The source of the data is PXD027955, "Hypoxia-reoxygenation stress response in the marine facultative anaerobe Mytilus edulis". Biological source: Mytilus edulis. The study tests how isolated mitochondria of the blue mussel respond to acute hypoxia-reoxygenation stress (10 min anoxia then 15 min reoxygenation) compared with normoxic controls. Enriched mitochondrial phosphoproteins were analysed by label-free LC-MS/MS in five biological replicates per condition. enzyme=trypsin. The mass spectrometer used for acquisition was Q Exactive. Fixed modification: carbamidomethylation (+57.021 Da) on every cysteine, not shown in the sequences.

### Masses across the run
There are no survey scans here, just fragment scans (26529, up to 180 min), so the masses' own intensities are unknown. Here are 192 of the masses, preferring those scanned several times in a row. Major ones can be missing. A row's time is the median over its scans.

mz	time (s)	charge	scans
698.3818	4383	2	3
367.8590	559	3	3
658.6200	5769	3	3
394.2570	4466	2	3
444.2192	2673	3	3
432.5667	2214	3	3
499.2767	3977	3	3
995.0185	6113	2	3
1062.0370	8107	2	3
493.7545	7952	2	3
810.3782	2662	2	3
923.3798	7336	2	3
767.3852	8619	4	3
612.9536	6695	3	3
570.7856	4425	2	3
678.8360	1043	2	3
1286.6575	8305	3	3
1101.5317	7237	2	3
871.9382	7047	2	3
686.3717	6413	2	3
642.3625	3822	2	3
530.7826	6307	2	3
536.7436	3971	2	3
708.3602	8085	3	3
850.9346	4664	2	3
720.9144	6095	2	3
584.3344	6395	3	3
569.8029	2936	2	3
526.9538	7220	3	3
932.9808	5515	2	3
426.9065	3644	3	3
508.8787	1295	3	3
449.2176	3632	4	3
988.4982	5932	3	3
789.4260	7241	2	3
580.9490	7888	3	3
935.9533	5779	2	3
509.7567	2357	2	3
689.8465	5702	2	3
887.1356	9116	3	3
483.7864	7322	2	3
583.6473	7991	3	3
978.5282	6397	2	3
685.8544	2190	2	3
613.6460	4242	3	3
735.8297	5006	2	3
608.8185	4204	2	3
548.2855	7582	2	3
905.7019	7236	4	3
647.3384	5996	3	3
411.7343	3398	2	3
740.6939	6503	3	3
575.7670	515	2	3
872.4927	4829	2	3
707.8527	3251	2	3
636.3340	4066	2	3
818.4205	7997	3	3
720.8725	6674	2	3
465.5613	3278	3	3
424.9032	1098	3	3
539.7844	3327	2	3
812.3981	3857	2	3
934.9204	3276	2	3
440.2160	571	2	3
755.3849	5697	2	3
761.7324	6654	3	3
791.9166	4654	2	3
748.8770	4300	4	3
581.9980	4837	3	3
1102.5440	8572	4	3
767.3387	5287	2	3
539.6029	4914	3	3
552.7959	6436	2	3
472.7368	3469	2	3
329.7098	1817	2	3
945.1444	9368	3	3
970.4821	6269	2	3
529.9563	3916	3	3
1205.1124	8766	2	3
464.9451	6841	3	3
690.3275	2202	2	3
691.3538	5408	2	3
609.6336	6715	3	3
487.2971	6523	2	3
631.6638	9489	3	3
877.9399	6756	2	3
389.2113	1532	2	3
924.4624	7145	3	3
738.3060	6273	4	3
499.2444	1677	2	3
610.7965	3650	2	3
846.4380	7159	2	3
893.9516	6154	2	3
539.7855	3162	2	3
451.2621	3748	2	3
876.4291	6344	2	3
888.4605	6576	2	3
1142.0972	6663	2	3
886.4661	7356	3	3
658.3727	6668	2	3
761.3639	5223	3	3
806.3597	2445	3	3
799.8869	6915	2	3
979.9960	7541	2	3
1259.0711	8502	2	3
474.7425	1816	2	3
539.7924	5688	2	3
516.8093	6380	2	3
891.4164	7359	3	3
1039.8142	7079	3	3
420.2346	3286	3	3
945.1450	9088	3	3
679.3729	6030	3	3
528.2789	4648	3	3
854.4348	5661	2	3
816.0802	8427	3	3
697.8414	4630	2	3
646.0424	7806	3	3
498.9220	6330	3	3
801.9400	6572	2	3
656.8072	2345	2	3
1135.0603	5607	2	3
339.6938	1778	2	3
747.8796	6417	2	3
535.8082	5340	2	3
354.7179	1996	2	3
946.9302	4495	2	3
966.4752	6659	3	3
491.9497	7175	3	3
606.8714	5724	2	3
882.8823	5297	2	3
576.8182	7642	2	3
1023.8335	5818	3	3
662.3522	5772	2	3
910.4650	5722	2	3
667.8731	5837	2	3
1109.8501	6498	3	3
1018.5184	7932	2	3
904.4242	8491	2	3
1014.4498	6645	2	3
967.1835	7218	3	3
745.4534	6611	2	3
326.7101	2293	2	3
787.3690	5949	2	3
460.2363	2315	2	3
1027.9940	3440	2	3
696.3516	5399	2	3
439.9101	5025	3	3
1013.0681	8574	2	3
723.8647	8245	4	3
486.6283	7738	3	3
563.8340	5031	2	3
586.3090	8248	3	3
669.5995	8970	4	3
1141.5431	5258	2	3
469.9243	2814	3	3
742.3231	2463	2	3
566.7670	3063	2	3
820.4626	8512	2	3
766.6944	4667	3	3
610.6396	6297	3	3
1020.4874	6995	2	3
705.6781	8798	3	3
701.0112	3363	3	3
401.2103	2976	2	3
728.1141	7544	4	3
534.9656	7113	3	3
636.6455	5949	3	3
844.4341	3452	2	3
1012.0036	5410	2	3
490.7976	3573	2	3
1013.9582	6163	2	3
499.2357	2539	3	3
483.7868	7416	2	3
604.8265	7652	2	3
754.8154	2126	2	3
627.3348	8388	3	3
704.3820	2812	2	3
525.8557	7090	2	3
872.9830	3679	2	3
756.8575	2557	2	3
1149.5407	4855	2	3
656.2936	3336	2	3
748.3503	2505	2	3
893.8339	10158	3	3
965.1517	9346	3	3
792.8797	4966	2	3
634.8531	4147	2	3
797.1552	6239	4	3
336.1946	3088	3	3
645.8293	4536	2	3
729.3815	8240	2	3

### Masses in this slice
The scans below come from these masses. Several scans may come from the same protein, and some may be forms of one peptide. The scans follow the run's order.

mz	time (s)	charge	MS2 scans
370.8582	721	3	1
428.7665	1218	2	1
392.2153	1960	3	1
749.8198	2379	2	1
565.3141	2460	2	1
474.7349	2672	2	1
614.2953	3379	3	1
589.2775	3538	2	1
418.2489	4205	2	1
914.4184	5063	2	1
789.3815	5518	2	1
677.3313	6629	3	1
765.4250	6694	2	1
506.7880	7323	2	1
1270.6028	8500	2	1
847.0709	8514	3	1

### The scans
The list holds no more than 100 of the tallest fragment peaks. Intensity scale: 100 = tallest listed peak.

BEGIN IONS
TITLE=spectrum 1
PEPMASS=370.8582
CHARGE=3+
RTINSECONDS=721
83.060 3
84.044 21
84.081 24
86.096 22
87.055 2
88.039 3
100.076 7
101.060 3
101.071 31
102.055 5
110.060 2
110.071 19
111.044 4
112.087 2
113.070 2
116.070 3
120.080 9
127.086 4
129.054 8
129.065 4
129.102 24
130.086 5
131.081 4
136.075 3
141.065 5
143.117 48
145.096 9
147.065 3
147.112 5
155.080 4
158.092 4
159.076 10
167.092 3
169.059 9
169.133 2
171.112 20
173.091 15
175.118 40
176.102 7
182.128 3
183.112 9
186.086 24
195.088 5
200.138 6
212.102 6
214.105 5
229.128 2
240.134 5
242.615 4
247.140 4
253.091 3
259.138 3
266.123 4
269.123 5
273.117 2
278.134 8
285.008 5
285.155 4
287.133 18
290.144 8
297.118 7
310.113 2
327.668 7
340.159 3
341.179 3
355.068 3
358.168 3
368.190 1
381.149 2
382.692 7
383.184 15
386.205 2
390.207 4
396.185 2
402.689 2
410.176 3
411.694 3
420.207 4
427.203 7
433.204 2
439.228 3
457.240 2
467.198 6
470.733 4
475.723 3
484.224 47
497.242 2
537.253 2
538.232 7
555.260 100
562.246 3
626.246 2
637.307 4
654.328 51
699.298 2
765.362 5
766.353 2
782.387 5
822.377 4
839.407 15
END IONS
Assignment: VATGQVAGHDR
Est. probability: 0.99
Protein: EML1_2 (MEDL_64875, A0A8S3VAL6)
Peaks accounted for: y1 175.118, y2 290.144, y3 427.203, y3^2+ 214.105, y4 484.224, y4^2+ 242.615, y5 555.260, y5^2+ 278.134, y6 654.328, y6^2+ 327.668, y7 782.387, y8 839.407, y8^2+ 420.207, y9^2+ 470.733, b2 171.112, b5 457.240, y1-17 158.092, y2-17 273.117, y3-17 410.176, y4-17 467.198, y5-18 537.253, y5-17 538.232, y6-17 637.307, y7-17 765.362, y7-18^2+ 382.692, y7-17^2+ 383.184, y8-17 822.377, y8-17^2+ 411.694, y10-18^2+ 497.242, b5-18 439.228, a2 143.117, AG internal 129.065, TG-28 internal 131.081, TG-18 internal 141.065, AT-28 internal 145.096, AT-18 internal 155.080, TG internal 159.076, GH-28 internal 167.092, AT internal 173.091, GQ internal 186.086, GH internal 195.088, HD internal 253.091, AGH internal 266.123, TGQ-18 internal 269.123, GQV internal 285.155, TGQ internal 287.133, GHD internal 310.113, ATGQ internal 358.168, AGHD internal 381.149, immonium Q-17 84.044, immonium D 88.039, immonium Q 101.071, immonium H 110.071, immonium R-17 112.087

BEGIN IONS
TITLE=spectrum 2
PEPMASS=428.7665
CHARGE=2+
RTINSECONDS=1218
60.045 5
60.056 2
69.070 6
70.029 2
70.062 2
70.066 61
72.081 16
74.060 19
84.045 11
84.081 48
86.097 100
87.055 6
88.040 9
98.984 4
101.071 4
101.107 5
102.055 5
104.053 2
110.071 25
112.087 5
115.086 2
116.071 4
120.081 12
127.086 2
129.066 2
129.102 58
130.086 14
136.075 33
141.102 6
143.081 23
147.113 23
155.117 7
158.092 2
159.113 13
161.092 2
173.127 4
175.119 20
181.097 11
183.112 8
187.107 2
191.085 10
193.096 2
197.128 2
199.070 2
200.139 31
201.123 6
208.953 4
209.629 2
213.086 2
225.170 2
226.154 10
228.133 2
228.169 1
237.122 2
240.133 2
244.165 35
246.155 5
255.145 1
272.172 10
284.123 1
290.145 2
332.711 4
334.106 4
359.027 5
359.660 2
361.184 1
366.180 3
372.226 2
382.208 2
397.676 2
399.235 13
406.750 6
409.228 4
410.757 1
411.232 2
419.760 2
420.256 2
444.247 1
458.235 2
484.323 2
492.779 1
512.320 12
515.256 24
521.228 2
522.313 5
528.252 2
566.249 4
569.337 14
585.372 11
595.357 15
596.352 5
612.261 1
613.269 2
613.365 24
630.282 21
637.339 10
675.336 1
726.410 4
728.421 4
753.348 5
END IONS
Assignment: RIEITPK
Est. probability: 0.80
Protein: Coatomer subunit beta' (MEDL_13517, A0A8S3QQF2), if the peptide is right
Peaks accounted for: y1 147.113, y2 244.165, b3 399.235, b4 512.320, b5 613.365, y1-18 129.102, y1-17 130.086, y2-18 226.154, b3-17 382.208, b5-18 595.357, a4 484.323, a5 585.372, precursor-18^2+ 419.760, precursor-17^2+ 420.256, immonium P 70.066, immonium T 74.060, immonium E-18 84.045, immonium K-17 84.081, immonium L/I 86.097, immonium K 101.107, immonium E 102.055, immonium R-17 112.087

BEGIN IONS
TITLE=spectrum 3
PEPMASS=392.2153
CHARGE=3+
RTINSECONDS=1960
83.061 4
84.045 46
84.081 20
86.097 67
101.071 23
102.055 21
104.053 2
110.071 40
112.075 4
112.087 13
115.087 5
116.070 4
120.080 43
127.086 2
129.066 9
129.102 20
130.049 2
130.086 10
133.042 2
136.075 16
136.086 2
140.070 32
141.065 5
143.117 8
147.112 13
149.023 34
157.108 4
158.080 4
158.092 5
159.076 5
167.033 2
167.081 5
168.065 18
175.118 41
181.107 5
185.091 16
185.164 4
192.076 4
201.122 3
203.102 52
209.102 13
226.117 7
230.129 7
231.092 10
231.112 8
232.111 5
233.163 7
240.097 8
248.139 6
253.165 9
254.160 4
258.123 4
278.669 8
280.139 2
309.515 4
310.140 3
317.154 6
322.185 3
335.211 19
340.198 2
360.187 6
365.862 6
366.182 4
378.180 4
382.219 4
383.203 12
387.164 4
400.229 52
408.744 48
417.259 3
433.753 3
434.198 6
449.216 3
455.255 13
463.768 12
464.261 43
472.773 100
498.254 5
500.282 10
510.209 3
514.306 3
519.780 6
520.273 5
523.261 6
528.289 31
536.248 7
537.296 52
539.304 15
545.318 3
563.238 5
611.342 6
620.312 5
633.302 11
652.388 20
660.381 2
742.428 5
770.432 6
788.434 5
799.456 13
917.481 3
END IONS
Assignment: TEQFLRPQR
Est. probability: 0.99
Protein: Coatomer subunit beta' (MEDL_13517, A0A8S3QQF2)
Peaks accounted for: y1 175.118, y3 400.229, y4^2+ 278.669, y5^2+ 335.211, y6^2+ 408.744, y7^2+ 472.773, y8^2+ 537.296, y1-18 157.108, y1-17 158.092, y3-18 382.219, y3-17 383.203, y4-17 539.304, y5-17 652.388, y6-17 799.456, y7-17^2+ 464.261, y8-18^2+ 528.289, a2 203.102, PQ internal 226.117, RP internal 254.160, FLR internal 417.259, QFLR internal 545.318, immonium E-18 84.045, immonium L/I 86.097, immonium Q 101.071, immonium E 102.055, immonium R-17 112.087, immonium F 120.080

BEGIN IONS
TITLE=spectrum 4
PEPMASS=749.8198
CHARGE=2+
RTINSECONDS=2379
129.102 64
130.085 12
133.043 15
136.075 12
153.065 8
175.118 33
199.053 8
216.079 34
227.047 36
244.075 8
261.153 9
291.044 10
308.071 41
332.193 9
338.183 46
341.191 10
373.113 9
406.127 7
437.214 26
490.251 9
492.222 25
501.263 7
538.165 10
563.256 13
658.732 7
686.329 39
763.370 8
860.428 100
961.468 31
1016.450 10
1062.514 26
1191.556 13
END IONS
Assignment: CM[+15.9949]ETTPSLACANK
Est. probability: 0.99
Protein: S-adenosyl-L-methionine-dependent tRNA 4-demethylwyosine synthase TYW1 (MEDL_38476, A0A8S3SUK6)
Peaks accounted for: y2 261.153, y3 332.193, y4 492.222, y5 563.256, y7 763.370, y8 860.428, y9 961.468, y10 1062.514, y11 1191.556, b2 308.071, b4 538.165, y1-18 129.102, y1-17 130.085, b2-64 244.075, b3-64 373.113, a1 133.043

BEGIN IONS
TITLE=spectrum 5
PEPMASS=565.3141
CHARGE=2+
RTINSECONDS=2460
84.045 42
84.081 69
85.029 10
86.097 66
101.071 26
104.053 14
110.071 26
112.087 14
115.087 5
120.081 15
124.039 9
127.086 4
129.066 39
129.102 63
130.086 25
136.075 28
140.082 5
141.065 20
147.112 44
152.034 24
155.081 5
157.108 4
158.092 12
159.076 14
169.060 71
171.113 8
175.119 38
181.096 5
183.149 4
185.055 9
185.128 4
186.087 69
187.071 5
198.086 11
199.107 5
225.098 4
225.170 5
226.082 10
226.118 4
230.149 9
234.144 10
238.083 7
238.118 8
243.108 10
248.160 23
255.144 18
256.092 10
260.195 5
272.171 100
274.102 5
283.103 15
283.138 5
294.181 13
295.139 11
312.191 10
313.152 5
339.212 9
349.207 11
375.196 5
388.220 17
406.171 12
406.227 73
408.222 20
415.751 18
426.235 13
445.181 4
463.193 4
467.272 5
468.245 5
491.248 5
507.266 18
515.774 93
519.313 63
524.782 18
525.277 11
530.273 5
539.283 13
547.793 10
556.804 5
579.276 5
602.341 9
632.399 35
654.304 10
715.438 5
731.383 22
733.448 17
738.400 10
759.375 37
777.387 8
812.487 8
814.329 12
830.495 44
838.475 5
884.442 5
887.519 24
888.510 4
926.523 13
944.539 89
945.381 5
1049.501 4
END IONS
Assignment: GQGGPTLIGTTK
Est. probability: 0.99
Protein: EML1_2 (MEDL_64875, A0A8S3VAL6)
Peaks accounted for: y1 147.112, y2 248.160, y3 349.207, y4 406.227, y5 519.313, y6 632.399, y7 733.448, y8 830.495, y8^2+ 415.751, y9 887.519, y10 944.539, b2 186.087, b3 243.108, y1-18 129.102, y1-17 130.086, y2-18 230.149, y4-18 388.220, y7-18 715.438, y8-18 812.487, y10-18 926.523, b2-17 169.060, b3-18 225.098, b3-17 226.082, b4-17 283.103, a2 158.092, precursor-17^2+ 556.804, GP-28 internal 127.086, GT-18 internal 141.065, GP internal 155.081, GT internal 159.076, IG internal 171.113, PT-18 internal 181.096, PT internal 199.107, PTL-18 internal 294.181, PTL internal 312.191, GGPT internal 313.152, immonium Q-17 84.045, immonium K-17 84.081, immonium L/I 86.097, immonium Q 101.071

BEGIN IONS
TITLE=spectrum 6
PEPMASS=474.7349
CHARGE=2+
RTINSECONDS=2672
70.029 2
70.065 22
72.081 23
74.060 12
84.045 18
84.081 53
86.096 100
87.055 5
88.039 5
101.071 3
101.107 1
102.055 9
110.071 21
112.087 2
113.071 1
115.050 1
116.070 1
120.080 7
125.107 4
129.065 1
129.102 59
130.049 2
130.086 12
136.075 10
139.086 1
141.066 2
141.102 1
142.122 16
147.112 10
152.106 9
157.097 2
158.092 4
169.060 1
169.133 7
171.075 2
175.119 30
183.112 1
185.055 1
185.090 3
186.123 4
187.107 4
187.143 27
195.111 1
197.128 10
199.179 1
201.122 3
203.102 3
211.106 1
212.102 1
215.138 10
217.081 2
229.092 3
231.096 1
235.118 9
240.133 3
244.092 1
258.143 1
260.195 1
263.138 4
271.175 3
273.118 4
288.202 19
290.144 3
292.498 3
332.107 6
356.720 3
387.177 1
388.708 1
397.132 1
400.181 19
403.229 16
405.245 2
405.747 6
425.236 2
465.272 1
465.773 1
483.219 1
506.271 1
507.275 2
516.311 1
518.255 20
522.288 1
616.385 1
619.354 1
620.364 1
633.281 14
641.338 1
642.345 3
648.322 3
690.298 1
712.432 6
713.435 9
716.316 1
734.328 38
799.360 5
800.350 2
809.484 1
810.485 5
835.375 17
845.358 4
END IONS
Assignment: LTTDDIDR
Est. probability: 0.99
Protein: Calretinin,Secretagogin,Calbindin,Calbindin-32 (MEDL_10893, A0A8S3QH27)
Peaks accounted for: y1 175.119, y2 290.144, y3 403.229, y4 518.255, y5 633.281, y6 734.328, y7 835.375, b2 215.138, y1-17 158.092, y2-17 273.118, y6-18 716.316, b2-18 197.128, a2 187.143, TDD internal 332.107, immonium T 74.060, immonium L/I 86.096, immonium D 88.039, immonium R-17 112.087

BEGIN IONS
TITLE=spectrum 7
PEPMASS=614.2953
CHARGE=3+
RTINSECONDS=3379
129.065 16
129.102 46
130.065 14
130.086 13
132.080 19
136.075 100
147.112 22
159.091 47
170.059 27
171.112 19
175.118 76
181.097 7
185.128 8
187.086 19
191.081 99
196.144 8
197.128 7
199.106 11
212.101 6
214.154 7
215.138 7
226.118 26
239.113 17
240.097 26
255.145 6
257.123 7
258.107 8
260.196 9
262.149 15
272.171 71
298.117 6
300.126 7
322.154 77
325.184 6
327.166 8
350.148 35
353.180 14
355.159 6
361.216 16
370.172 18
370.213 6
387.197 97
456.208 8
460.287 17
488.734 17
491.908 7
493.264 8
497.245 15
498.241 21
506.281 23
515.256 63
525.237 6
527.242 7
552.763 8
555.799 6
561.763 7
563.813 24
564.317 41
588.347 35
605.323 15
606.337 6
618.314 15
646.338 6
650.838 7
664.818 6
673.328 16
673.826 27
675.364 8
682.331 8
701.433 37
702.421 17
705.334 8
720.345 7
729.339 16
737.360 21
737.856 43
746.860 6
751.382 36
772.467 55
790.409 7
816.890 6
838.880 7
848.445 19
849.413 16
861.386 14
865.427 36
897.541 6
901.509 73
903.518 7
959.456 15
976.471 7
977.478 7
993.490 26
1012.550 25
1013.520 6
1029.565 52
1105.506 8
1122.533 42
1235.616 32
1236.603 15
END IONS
Assignment: YWQQIEQNHVQPDR
Est. probability: 0.98
Protein: Uncharacterized protein (MEDL_23729, A0A8S3RTI5)
Peaks accounted for: y1 175.118, y3 387.197, y4 515.256, y6 751.382, y7 865.427, y8 993.490, y8^2+ 497.245, y9 1122.533, y9^2+ 561.763, y10 1235.616, y10^2+ 618.314, y11^2+ 682.331, b2 350.148, b7 976.471, y3-17 370.172, y8-17^2+ 488.734, y9-17 1105.506, y9-18^2+ 552.763, y11-18^2+ 673.328, y11-17^2+ 673.826, y12-18^2+ 737.360, y12-17^2+ 737.856, a2 322.154, QP internal 226.118, EQ-18 internal 240.097, QQ internal 257.123, EQ internal 258.107, VQP internal 325.184, immonium Y 136.075, immonium W 159.091, b7 iso1 977.478

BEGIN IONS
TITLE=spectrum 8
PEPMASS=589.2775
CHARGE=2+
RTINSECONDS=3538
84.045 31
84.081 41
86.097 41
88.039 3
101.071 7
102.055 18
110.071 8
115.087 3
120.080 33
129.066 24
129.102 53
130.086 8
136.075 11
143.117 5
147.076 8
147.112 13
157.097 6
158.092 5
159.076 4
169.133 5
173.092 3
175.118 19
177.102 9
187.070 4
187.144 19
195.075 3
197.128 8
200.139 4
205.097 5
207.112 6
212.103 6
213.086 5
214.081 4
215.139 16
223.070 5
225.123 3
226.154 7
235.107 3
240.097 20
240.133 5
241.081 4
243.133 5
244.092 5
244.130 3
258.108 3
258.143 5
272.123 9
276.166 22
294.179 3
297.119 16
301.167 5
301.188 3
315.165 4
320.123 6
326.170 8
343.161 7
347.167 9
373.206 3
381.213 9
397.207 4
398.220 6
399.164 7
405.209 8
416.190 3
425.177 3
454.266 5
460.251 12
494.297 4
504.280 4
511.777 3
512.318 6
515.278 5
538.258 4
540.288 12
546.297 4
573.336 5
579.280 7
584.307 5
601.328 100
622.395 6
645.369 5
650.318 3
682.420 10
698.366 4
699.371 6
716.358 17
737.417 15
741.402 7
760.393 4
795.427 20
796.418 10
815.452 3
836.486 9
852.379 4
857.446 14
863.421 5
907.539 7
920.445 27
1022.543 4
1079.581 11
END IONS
Assignment: EQGFDPVETR
Est. probability: 0.99
Protein: S-adenosyl-L-methionine-dependent tRNA 4-demethylwyosine synthase TYW1 (MEDL_38476, A0A8S3SUK6)
Peaks accounted for: y1 175.118, y2 276.166, y3 405.209, y4 504.280, y5 601.328, y5^2+ 301.167, y6 716.358, y7 863.421, y8 920.445, b2 258.108, y1-17 158.092, y5-17 584.307, b2-18 240.097, b2-17 241.081, b3-18 297.119, a1 102.055, GFD internal 320.123, PVE internal 326.170, immonium E-18 84.045, immonium D 88.039, immonium Q 101.071, immonium F 120.080

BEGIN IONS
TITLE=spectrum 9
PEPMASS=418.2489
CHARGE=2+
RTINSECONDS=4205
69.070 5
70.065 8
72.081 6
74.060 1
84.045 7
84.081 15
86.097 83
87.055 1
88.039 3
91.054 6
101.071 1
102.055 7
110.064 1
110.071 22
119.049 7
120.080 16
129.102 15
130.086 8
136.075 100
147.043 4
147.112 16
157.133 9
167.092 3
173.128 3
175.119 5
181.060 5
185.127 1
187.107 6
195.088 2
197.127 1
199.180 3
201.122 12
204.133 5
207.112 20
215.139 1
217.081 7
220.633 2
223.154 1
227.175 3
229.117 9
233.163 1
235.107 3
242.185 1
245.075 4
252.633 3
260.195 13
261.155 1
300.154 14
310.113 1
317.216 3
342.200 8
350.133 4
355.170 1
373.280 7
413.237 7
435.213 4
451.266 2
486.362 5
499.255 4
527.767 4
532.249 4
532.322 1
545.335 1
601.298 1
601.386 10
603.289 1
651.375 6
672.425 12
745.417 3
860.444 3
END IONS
Assignment: YADILLK
Est. probability: 0.99
Protein: ALKBH7 (MEDL_17029, A0A8S3R5Y7)
Peaks accounted for: y1 147.112, y2 260.195, y3 373.280, y4 486.362, y5 601.386, y6 672.425, b2 235.107, b3 350.133, y1-18 129.102, y1-17 130.086, y2-18 242.185, a2 207.112, IL-28 internal 199.180, DI-28 internal 201.122, IL internal 227.175, DI internal 229.117, ADI internal 300.154, DIL internal 342.200, ADIL internal 413.237, immonium K-17 84.081, immonium L/I 86.097, immonium D 88.039, immonium Y 136.075

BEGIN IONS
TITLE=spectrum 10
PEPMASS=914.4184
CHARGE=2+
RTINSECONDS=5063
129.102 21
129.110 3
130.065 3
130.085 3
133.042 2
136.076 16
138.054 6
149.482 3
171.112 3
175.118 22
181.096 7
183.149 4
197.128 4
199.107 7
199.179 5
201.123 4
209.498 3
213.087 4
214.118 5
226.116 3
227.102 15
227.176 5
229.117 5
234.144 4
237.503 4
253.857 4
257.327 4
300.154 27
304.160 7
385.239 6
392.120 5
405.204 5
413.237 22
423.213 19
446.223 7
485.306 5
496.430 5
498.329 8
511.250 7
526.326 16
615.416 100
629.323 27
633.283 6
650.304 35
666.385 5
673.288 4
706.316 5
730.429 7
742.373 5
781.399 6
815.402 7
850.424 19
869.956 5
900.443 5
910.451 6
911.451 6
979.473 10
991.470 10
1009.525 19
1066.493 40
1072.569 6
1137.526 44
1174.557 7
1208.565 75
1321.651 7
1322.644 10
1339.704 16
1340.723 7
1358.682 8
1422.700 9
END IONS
Assignment: ASSCTIAASESLPFACR
Est. probability: 0.99
Protein: D-octopine dehydrogenase (OcDH, M1FHV2)
Peaks accounted for: y1 175.118, y5 650.304, y7 850.424, y9 1066.493, y10 1137.526, y11 1208.565, y12 1321.651, y13 1422.700, y5-17 633.283, b7-18 673.288, immonium C(cam) 133.042, y12 iso1 1322.644

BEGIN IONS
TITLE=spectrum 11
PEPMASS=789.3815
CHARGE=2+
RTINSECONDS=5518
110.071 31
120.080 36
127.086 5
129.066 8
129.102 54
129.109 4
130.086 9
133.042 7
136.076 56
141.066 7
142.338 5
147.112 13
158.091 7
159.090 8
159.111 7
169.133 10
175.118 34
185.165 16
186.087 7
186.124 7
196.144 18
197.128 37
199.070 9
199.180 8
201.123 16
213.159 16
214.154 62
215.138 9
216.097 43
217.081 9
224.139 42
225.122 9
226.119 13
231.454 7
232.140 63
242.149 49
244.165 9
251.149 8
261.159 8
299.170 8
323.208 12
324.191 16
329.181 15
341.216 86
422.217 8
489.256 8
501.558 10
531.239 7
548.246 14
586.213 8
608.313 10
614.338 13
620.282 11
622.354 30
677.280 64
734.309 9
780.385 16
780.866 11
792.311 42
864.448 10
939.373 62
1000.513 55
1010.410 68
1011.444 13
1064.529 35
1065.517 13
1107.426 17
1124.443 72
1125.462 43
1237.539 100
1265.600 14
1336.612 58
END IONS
Assignment: QLVLNAFDENSDGR
Est. probability: 0.99
Protein: Calretinin,Secretagogin,Calbindin,Calbindin-32 (MEDL_10893, A0A8S3QH27)
Peaks accounted for: y1 175.118, y2 232.140, y5 548.246, y6 677.280, y7 792.311, y8 939.373, y9 1010.410, y10 1124.443, y11 1237.539, y12 1336.612, b2 242.149, b3 341.216, y1-17 158.091, y10-17 1107.426, b2-18 224.139, b2-17 225.122, b3-18 323.208, b3-17 324.191, b6-17 622.354, a2 214.154, precursor-18^2+ 780.385, precursor-17^2+ 780.866, LV-28 internal 185.165, NA internal 186.087, LV internal 213.159, LNA internal 299.170, immonium F 120.080

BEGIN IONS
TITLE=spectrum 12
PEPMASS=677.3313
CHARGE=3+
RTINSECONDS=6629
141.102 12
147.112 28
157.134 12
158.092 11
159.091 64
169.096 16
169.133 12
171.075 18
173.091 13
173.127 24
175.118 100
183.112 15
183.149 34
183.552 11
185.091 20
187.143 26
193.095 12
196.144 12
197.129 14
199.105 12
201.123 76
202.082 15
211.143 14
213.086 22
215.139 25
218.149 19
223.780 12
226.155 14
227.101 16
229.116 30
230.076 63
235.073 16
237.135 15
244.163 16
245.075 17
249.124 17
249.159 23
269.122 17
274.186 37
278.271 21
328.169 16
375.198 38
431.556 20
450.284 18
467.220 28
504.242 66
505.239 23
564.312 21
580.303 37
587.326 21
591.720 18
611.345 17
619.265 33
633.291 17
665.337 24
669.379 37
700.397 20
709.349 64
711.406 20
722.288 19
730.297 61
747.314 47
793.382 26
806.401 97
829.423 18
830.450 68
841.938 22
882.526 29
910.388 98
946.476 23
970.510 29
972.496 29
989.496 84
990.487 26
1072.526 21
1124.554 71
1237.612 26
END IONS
Assignment: DNLDVHVLTLYQDEAER
Est. probability: 0.99
Protein: D-octopine dehydrogenase (OcDH, M1FHV2)
Peaks accounted for: y1 175.118, y3 375.198, y4 504.242, y5 619.265, y7 910.388, y10 1237.612, b2 230.076, b7 793.382, y1-17 158.092, y6-17 730.297, b9-18 989.496, b9-17 990.487, a2 202.082

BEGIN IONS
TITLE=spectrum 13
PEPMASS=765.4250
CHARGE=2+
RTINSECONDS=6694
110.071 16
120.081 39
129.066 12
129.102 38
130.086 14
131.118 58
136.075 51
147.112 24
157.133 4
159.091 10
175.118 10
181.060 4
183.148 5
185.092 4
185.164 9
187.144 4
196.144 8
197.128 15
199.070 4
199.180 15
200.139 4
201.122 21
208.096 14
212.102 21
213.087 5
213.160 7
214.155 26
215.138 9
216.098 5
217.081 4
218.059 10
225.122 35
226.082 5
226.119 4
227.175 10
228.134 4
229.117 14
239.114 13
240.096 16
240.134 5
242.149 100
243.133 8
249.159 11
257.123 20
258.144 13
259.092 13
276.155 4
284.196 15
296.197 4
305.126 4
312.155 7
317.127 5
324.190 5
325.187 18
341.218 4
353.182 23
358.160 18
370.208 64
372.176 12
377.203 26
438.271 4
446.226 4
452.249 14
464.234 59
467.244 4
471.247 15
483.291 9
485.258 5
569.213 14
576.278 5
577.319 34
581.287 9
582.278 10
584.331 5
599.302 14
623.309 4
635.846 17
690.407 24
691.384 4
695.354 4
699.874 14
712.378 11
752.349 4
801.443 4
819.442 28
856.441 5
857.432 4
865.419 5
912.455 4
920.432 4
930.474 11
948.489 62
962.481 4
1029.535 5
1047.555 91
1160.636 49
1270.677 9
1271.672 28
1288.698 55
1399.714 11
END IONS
Assignment: IQQIVEELLSTEK
Est. probability: 0.99
Protein: FGD4 (MEDL_8697, A0A8S3QAB0)
Peaks accounted for: y1 147.112, y2 276.155, y3 377.203, y4 464.234, y5 577.319, y6 690.407, y7 819.442, y8 948.489, y9 1047.555, y10 1160.636, y11 1288.698, b2 242.149, b3 370.208, b4 483.291, y1-18 129.102, y1-17 130.086, y2-18 258.144, y4-18 446.226, y8-18 930.474, y9-18 1029.535, y11-18 1270.677, y11-17 1271.672, y11-18^2+ 635.846, y12-18^2+ 699.874, b2-17 225.122, b3-17 353.182, a2 214.155, IV-28 internal 185.164, LL-28 internal 199.180, LS internal 201.122, IV internal 213.160, EL-28 internal 215.138, LL internal 227.175, VE internal 229.117, EL internal 243.133, QQ internal 257.123, EE internal 259.092, QIV internal 341.218, VEE internal 358.160, EEL internal 372.176, IVEE internal 471.247, EELL internal 485.258

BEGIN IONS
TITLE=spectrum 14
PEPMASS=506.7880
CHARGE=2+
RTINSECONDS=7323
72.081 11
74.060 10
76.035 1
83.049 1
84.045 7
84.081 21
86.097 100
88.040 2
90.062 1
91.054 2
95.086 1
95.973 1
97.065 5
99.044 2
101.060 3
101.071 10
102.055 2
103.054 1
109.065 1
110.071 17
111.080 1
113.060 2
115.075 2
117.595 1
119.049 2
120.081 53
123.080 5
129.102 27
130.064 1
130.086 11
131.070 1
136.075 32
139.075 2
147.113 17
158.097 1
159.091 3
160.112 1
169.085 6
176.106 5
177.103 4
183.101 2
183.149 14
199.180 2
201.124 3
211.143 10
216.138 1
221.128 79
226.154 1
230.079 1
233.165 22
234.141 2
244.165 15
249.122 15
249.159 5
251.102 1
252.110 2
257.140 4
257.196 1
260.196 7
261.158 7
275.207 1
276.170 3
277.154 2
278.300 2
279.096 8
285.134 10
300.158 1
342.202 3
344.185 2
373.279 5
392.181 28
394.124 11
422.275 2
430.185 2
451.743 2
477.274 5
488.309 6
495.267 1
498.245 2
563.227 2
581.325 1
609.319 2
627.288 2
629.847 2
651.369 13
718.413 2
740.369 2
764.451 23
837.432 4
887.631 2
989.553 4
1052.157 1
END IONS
Assignment: TFLYDLLK
Est. probability: 0.99
Protein: Calretinin,Secretagogin,Calbindin,Calbindin-32 (MEDL_10893, A0A8S3QH27)
Peaks accounted for: y1 147.113, y2 260.196, y3 373.279, y4 488.309, y5 651.369, y6 764.451, b2 249.122, y1-18 129.102, y1-17 130.086, a1 74.060, a2 221.128, FL-28 internal 233.165, LY-28 internal 249.159, YD-28 internal 251.102, FL internal 261.158, LY internal 277.154, YD internal 279.096, DLL internal 342.202, LYD internal 392.181, immonium K-17 84.081, immonium L/I 86.097, immonium D 88.040, immonium F 120.081, immonium Y 136.075

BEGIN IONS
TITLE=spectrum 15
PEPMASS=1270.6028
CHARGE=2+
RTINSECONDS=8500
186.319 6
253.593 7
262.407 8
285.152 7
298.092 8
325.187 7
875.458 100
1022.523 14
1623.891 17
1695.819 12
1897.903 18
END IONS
Assignment: AANSLADPEEYENLFPGFVEAQK picked at isotope +1
Est. probability: 0.40
Not ruled out: AANSLADPEEYEN[+0.9840]LFPGFVEAQK, probability 0.15
The 1 Da shift has two readings: isotope or deamidation.
Protein: Coatomer subunit beta' (MEDL_13517, A0A8S3QQF2), if the peptide is right
Peaks accounted for (top candidate): y8 875.458, y9 1022.523

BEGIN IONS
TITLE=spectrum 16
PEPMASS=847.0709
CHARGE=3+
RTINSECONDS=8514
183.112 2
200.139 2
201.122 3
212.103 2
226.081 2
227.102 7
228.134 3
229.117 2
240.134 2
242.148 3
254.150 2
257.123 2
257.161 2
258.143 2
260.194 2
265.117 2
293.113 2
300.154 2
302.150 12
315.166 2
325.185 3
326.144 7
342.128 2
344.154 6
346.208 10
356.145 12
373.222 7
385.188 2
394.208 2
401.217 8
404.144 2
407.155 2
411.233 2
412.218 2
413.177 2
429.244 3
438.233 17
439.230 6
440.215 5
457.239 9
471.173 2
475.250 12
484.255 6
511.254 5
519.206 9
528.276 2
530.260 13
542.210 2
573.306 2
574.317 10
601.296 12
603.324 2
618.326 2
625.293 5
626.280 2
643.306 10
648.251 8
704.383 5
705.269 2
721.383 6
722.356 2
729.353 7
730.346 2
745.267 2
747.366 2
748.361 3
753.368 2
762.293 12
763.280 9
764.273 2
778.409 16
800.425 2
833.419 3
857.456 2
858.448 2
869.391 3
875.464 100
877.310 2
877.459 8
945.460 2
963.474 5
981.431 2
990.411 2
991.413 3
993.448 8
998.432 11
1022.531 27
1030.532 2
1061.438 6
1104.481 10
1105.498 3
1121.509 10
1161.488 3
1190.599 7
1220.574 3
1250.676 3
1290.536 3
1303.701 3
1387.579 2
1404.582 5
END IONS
Assignment: AANSLADPEEYENLFPGFVEAQK
Est. probability: 0.99
Protein: Coatomer subunit beta' (MEDL_13517, A0A8S3QQF2)
Peaks accounted for: y3 346.208, y4 475.250, y5 574.317, y6 721.383, y7 778.409, y8 875.464, y8^2+ 438.233, y9 1022.531, b3 257.123, b4 344.154, b5 457.239, b6 528.276, b7 643.306, b9 869.391, b10 998.432, b11 1161.488, b12 1290.536, b13 1404.582, y2-18 257.161, y2-17 258.143, y8-18 857.456, y8-17 858.448, b4-18 326.144, b5-18 439.230, b5-17 440.215, b6-17 511.254, b7-18 625.293, b7-17 626.280, b8-18 722.356, b13-17 1387.579, a5 429.244, SL-18 internal 183.112, NL-28 internal 200.139, SL internal 201.122, PE internal 227.102, NL internal 228.134, VE internal 229.117, EY-28 internal 265.117, EY internal 293.113, LAD internal 300.154, FPG internal 302.150, NSL internal 315.166, DPE internal 342.128, PEE internal 356.145, PGFV internal 401.217, YEN internal 407.155, DPEE internal 471.173, PEEY internal 519.206, PGFVE internal 530.260, PGFVEA internal 601.296, PEEYE internal 648.251, PEEYEN internal 762.293

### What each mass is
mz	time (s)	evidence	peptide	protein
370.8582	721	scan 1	VATGQVAGHDR	EML1_2 (A0A8S3VAL6)
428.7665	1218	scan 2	RIEITPK (uncertain)	Coatomer subunit beta' (A0A8S3QQF2), if the peptide is right
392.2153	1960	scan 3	TEQFLRPQR	Coatomer subunit beta' (A0A8S3QQF2)
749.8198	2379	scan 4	CM[+15.9949]ETTPSLACANK	S-adenosyl-L-methionine-dependent tRNA 4-demethylwyosine synthase TYW1 (A0A8S3SUK6)
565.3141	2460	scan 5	GQGGPTLIGTTK	EML1_2 (A0A8S3VAL6)
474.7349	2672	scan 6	LTTDDIDR	Calretinin,Secretagogin,Calbindin,Calbindin-32 (A0A8S3QH27)
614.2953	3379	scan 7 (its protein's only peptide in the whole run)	YWQQIEQNHVQPDR	Uncharacterized protein (A0A8S3RTI5) (rests on one peptide)
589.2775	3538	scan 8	EQGFDPVETR	S-adenosyl-L-methionine-dependent tRNA 4-demethylwyosine synthase TYW1 (A0A8S3SUK6)
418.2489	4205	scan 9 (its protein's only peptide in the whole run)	YADILLK	ALKBH7 (A0A8S3R5Y7) (rests on one peptide)
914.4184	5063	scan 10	ASSCTIAASESLPFACR	OcDH
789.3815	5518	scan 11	QLVLNAFDENSDGR	Calretinin,Secretagogin,Calbindin,Calbindin-32 (A0A8S3QH27)
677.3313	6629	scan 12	DNLDVHVLTLYQDEAER	OcDH
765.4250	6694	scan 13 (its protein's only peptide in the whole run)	IQQIVEELLSTEK	FGD4 (A0A8S3QAB0) (rests on one peptide)
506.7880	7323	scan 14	TFLYDLLK	Calretinin,Secretagogin,Calbindin,Calbindin-32 (A0A8S3QH27)
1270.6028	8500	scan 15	AANSLADPEEYENLFPGFVEAQK picked at isotope +1 (only a guess)	Coatomer subunit beta' (A0A8S3QQF2), if the peptide is right
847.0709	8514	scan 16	AANSLADPEEYENLFPGFVEAQK	Coatomer subunit beta' (A0A8S3QQF2)

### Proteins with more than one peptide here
- Scans 1 and 5: 2 peptides of EML1_2 (MEDL_64875, A0A8S3VAL6). These scans cover residues 13-23 and 211-222 of its 588 residues.
- Scans 3 and 16: 2 peptides of Coatomer subunit beta' (MEDL_13517, A0A8S3QQF2). These scans cover residues 747-778 of its 916 residues. Scans 2 and 15 may belong here too.
- Scans 4 and 8: 2 peptides of S-adenosyl-L-methionine-dependent tRNA 4-demethylwyosine synthase TYW1 (MEDL_38476, A0A8S3SUK6). These scans cover residues 1254-1266 and 1555-1564 of its 1576 residues.
- Scans 6, 11 and 14: 3 peptides of Calretinin,Secretagogin,Calbindin,Calbindin-32 (MEDL_10893, A0A8S3QH27). These scans cover residues 82-95, 149-156 and 228-235 of its 320 residues.
- Scans 10 and 12: 2 peptides of D-octopine dehydrogenase (OcDH, M1FHV2). These scans cover residues 27-43 and 135-151 of its 401 residues.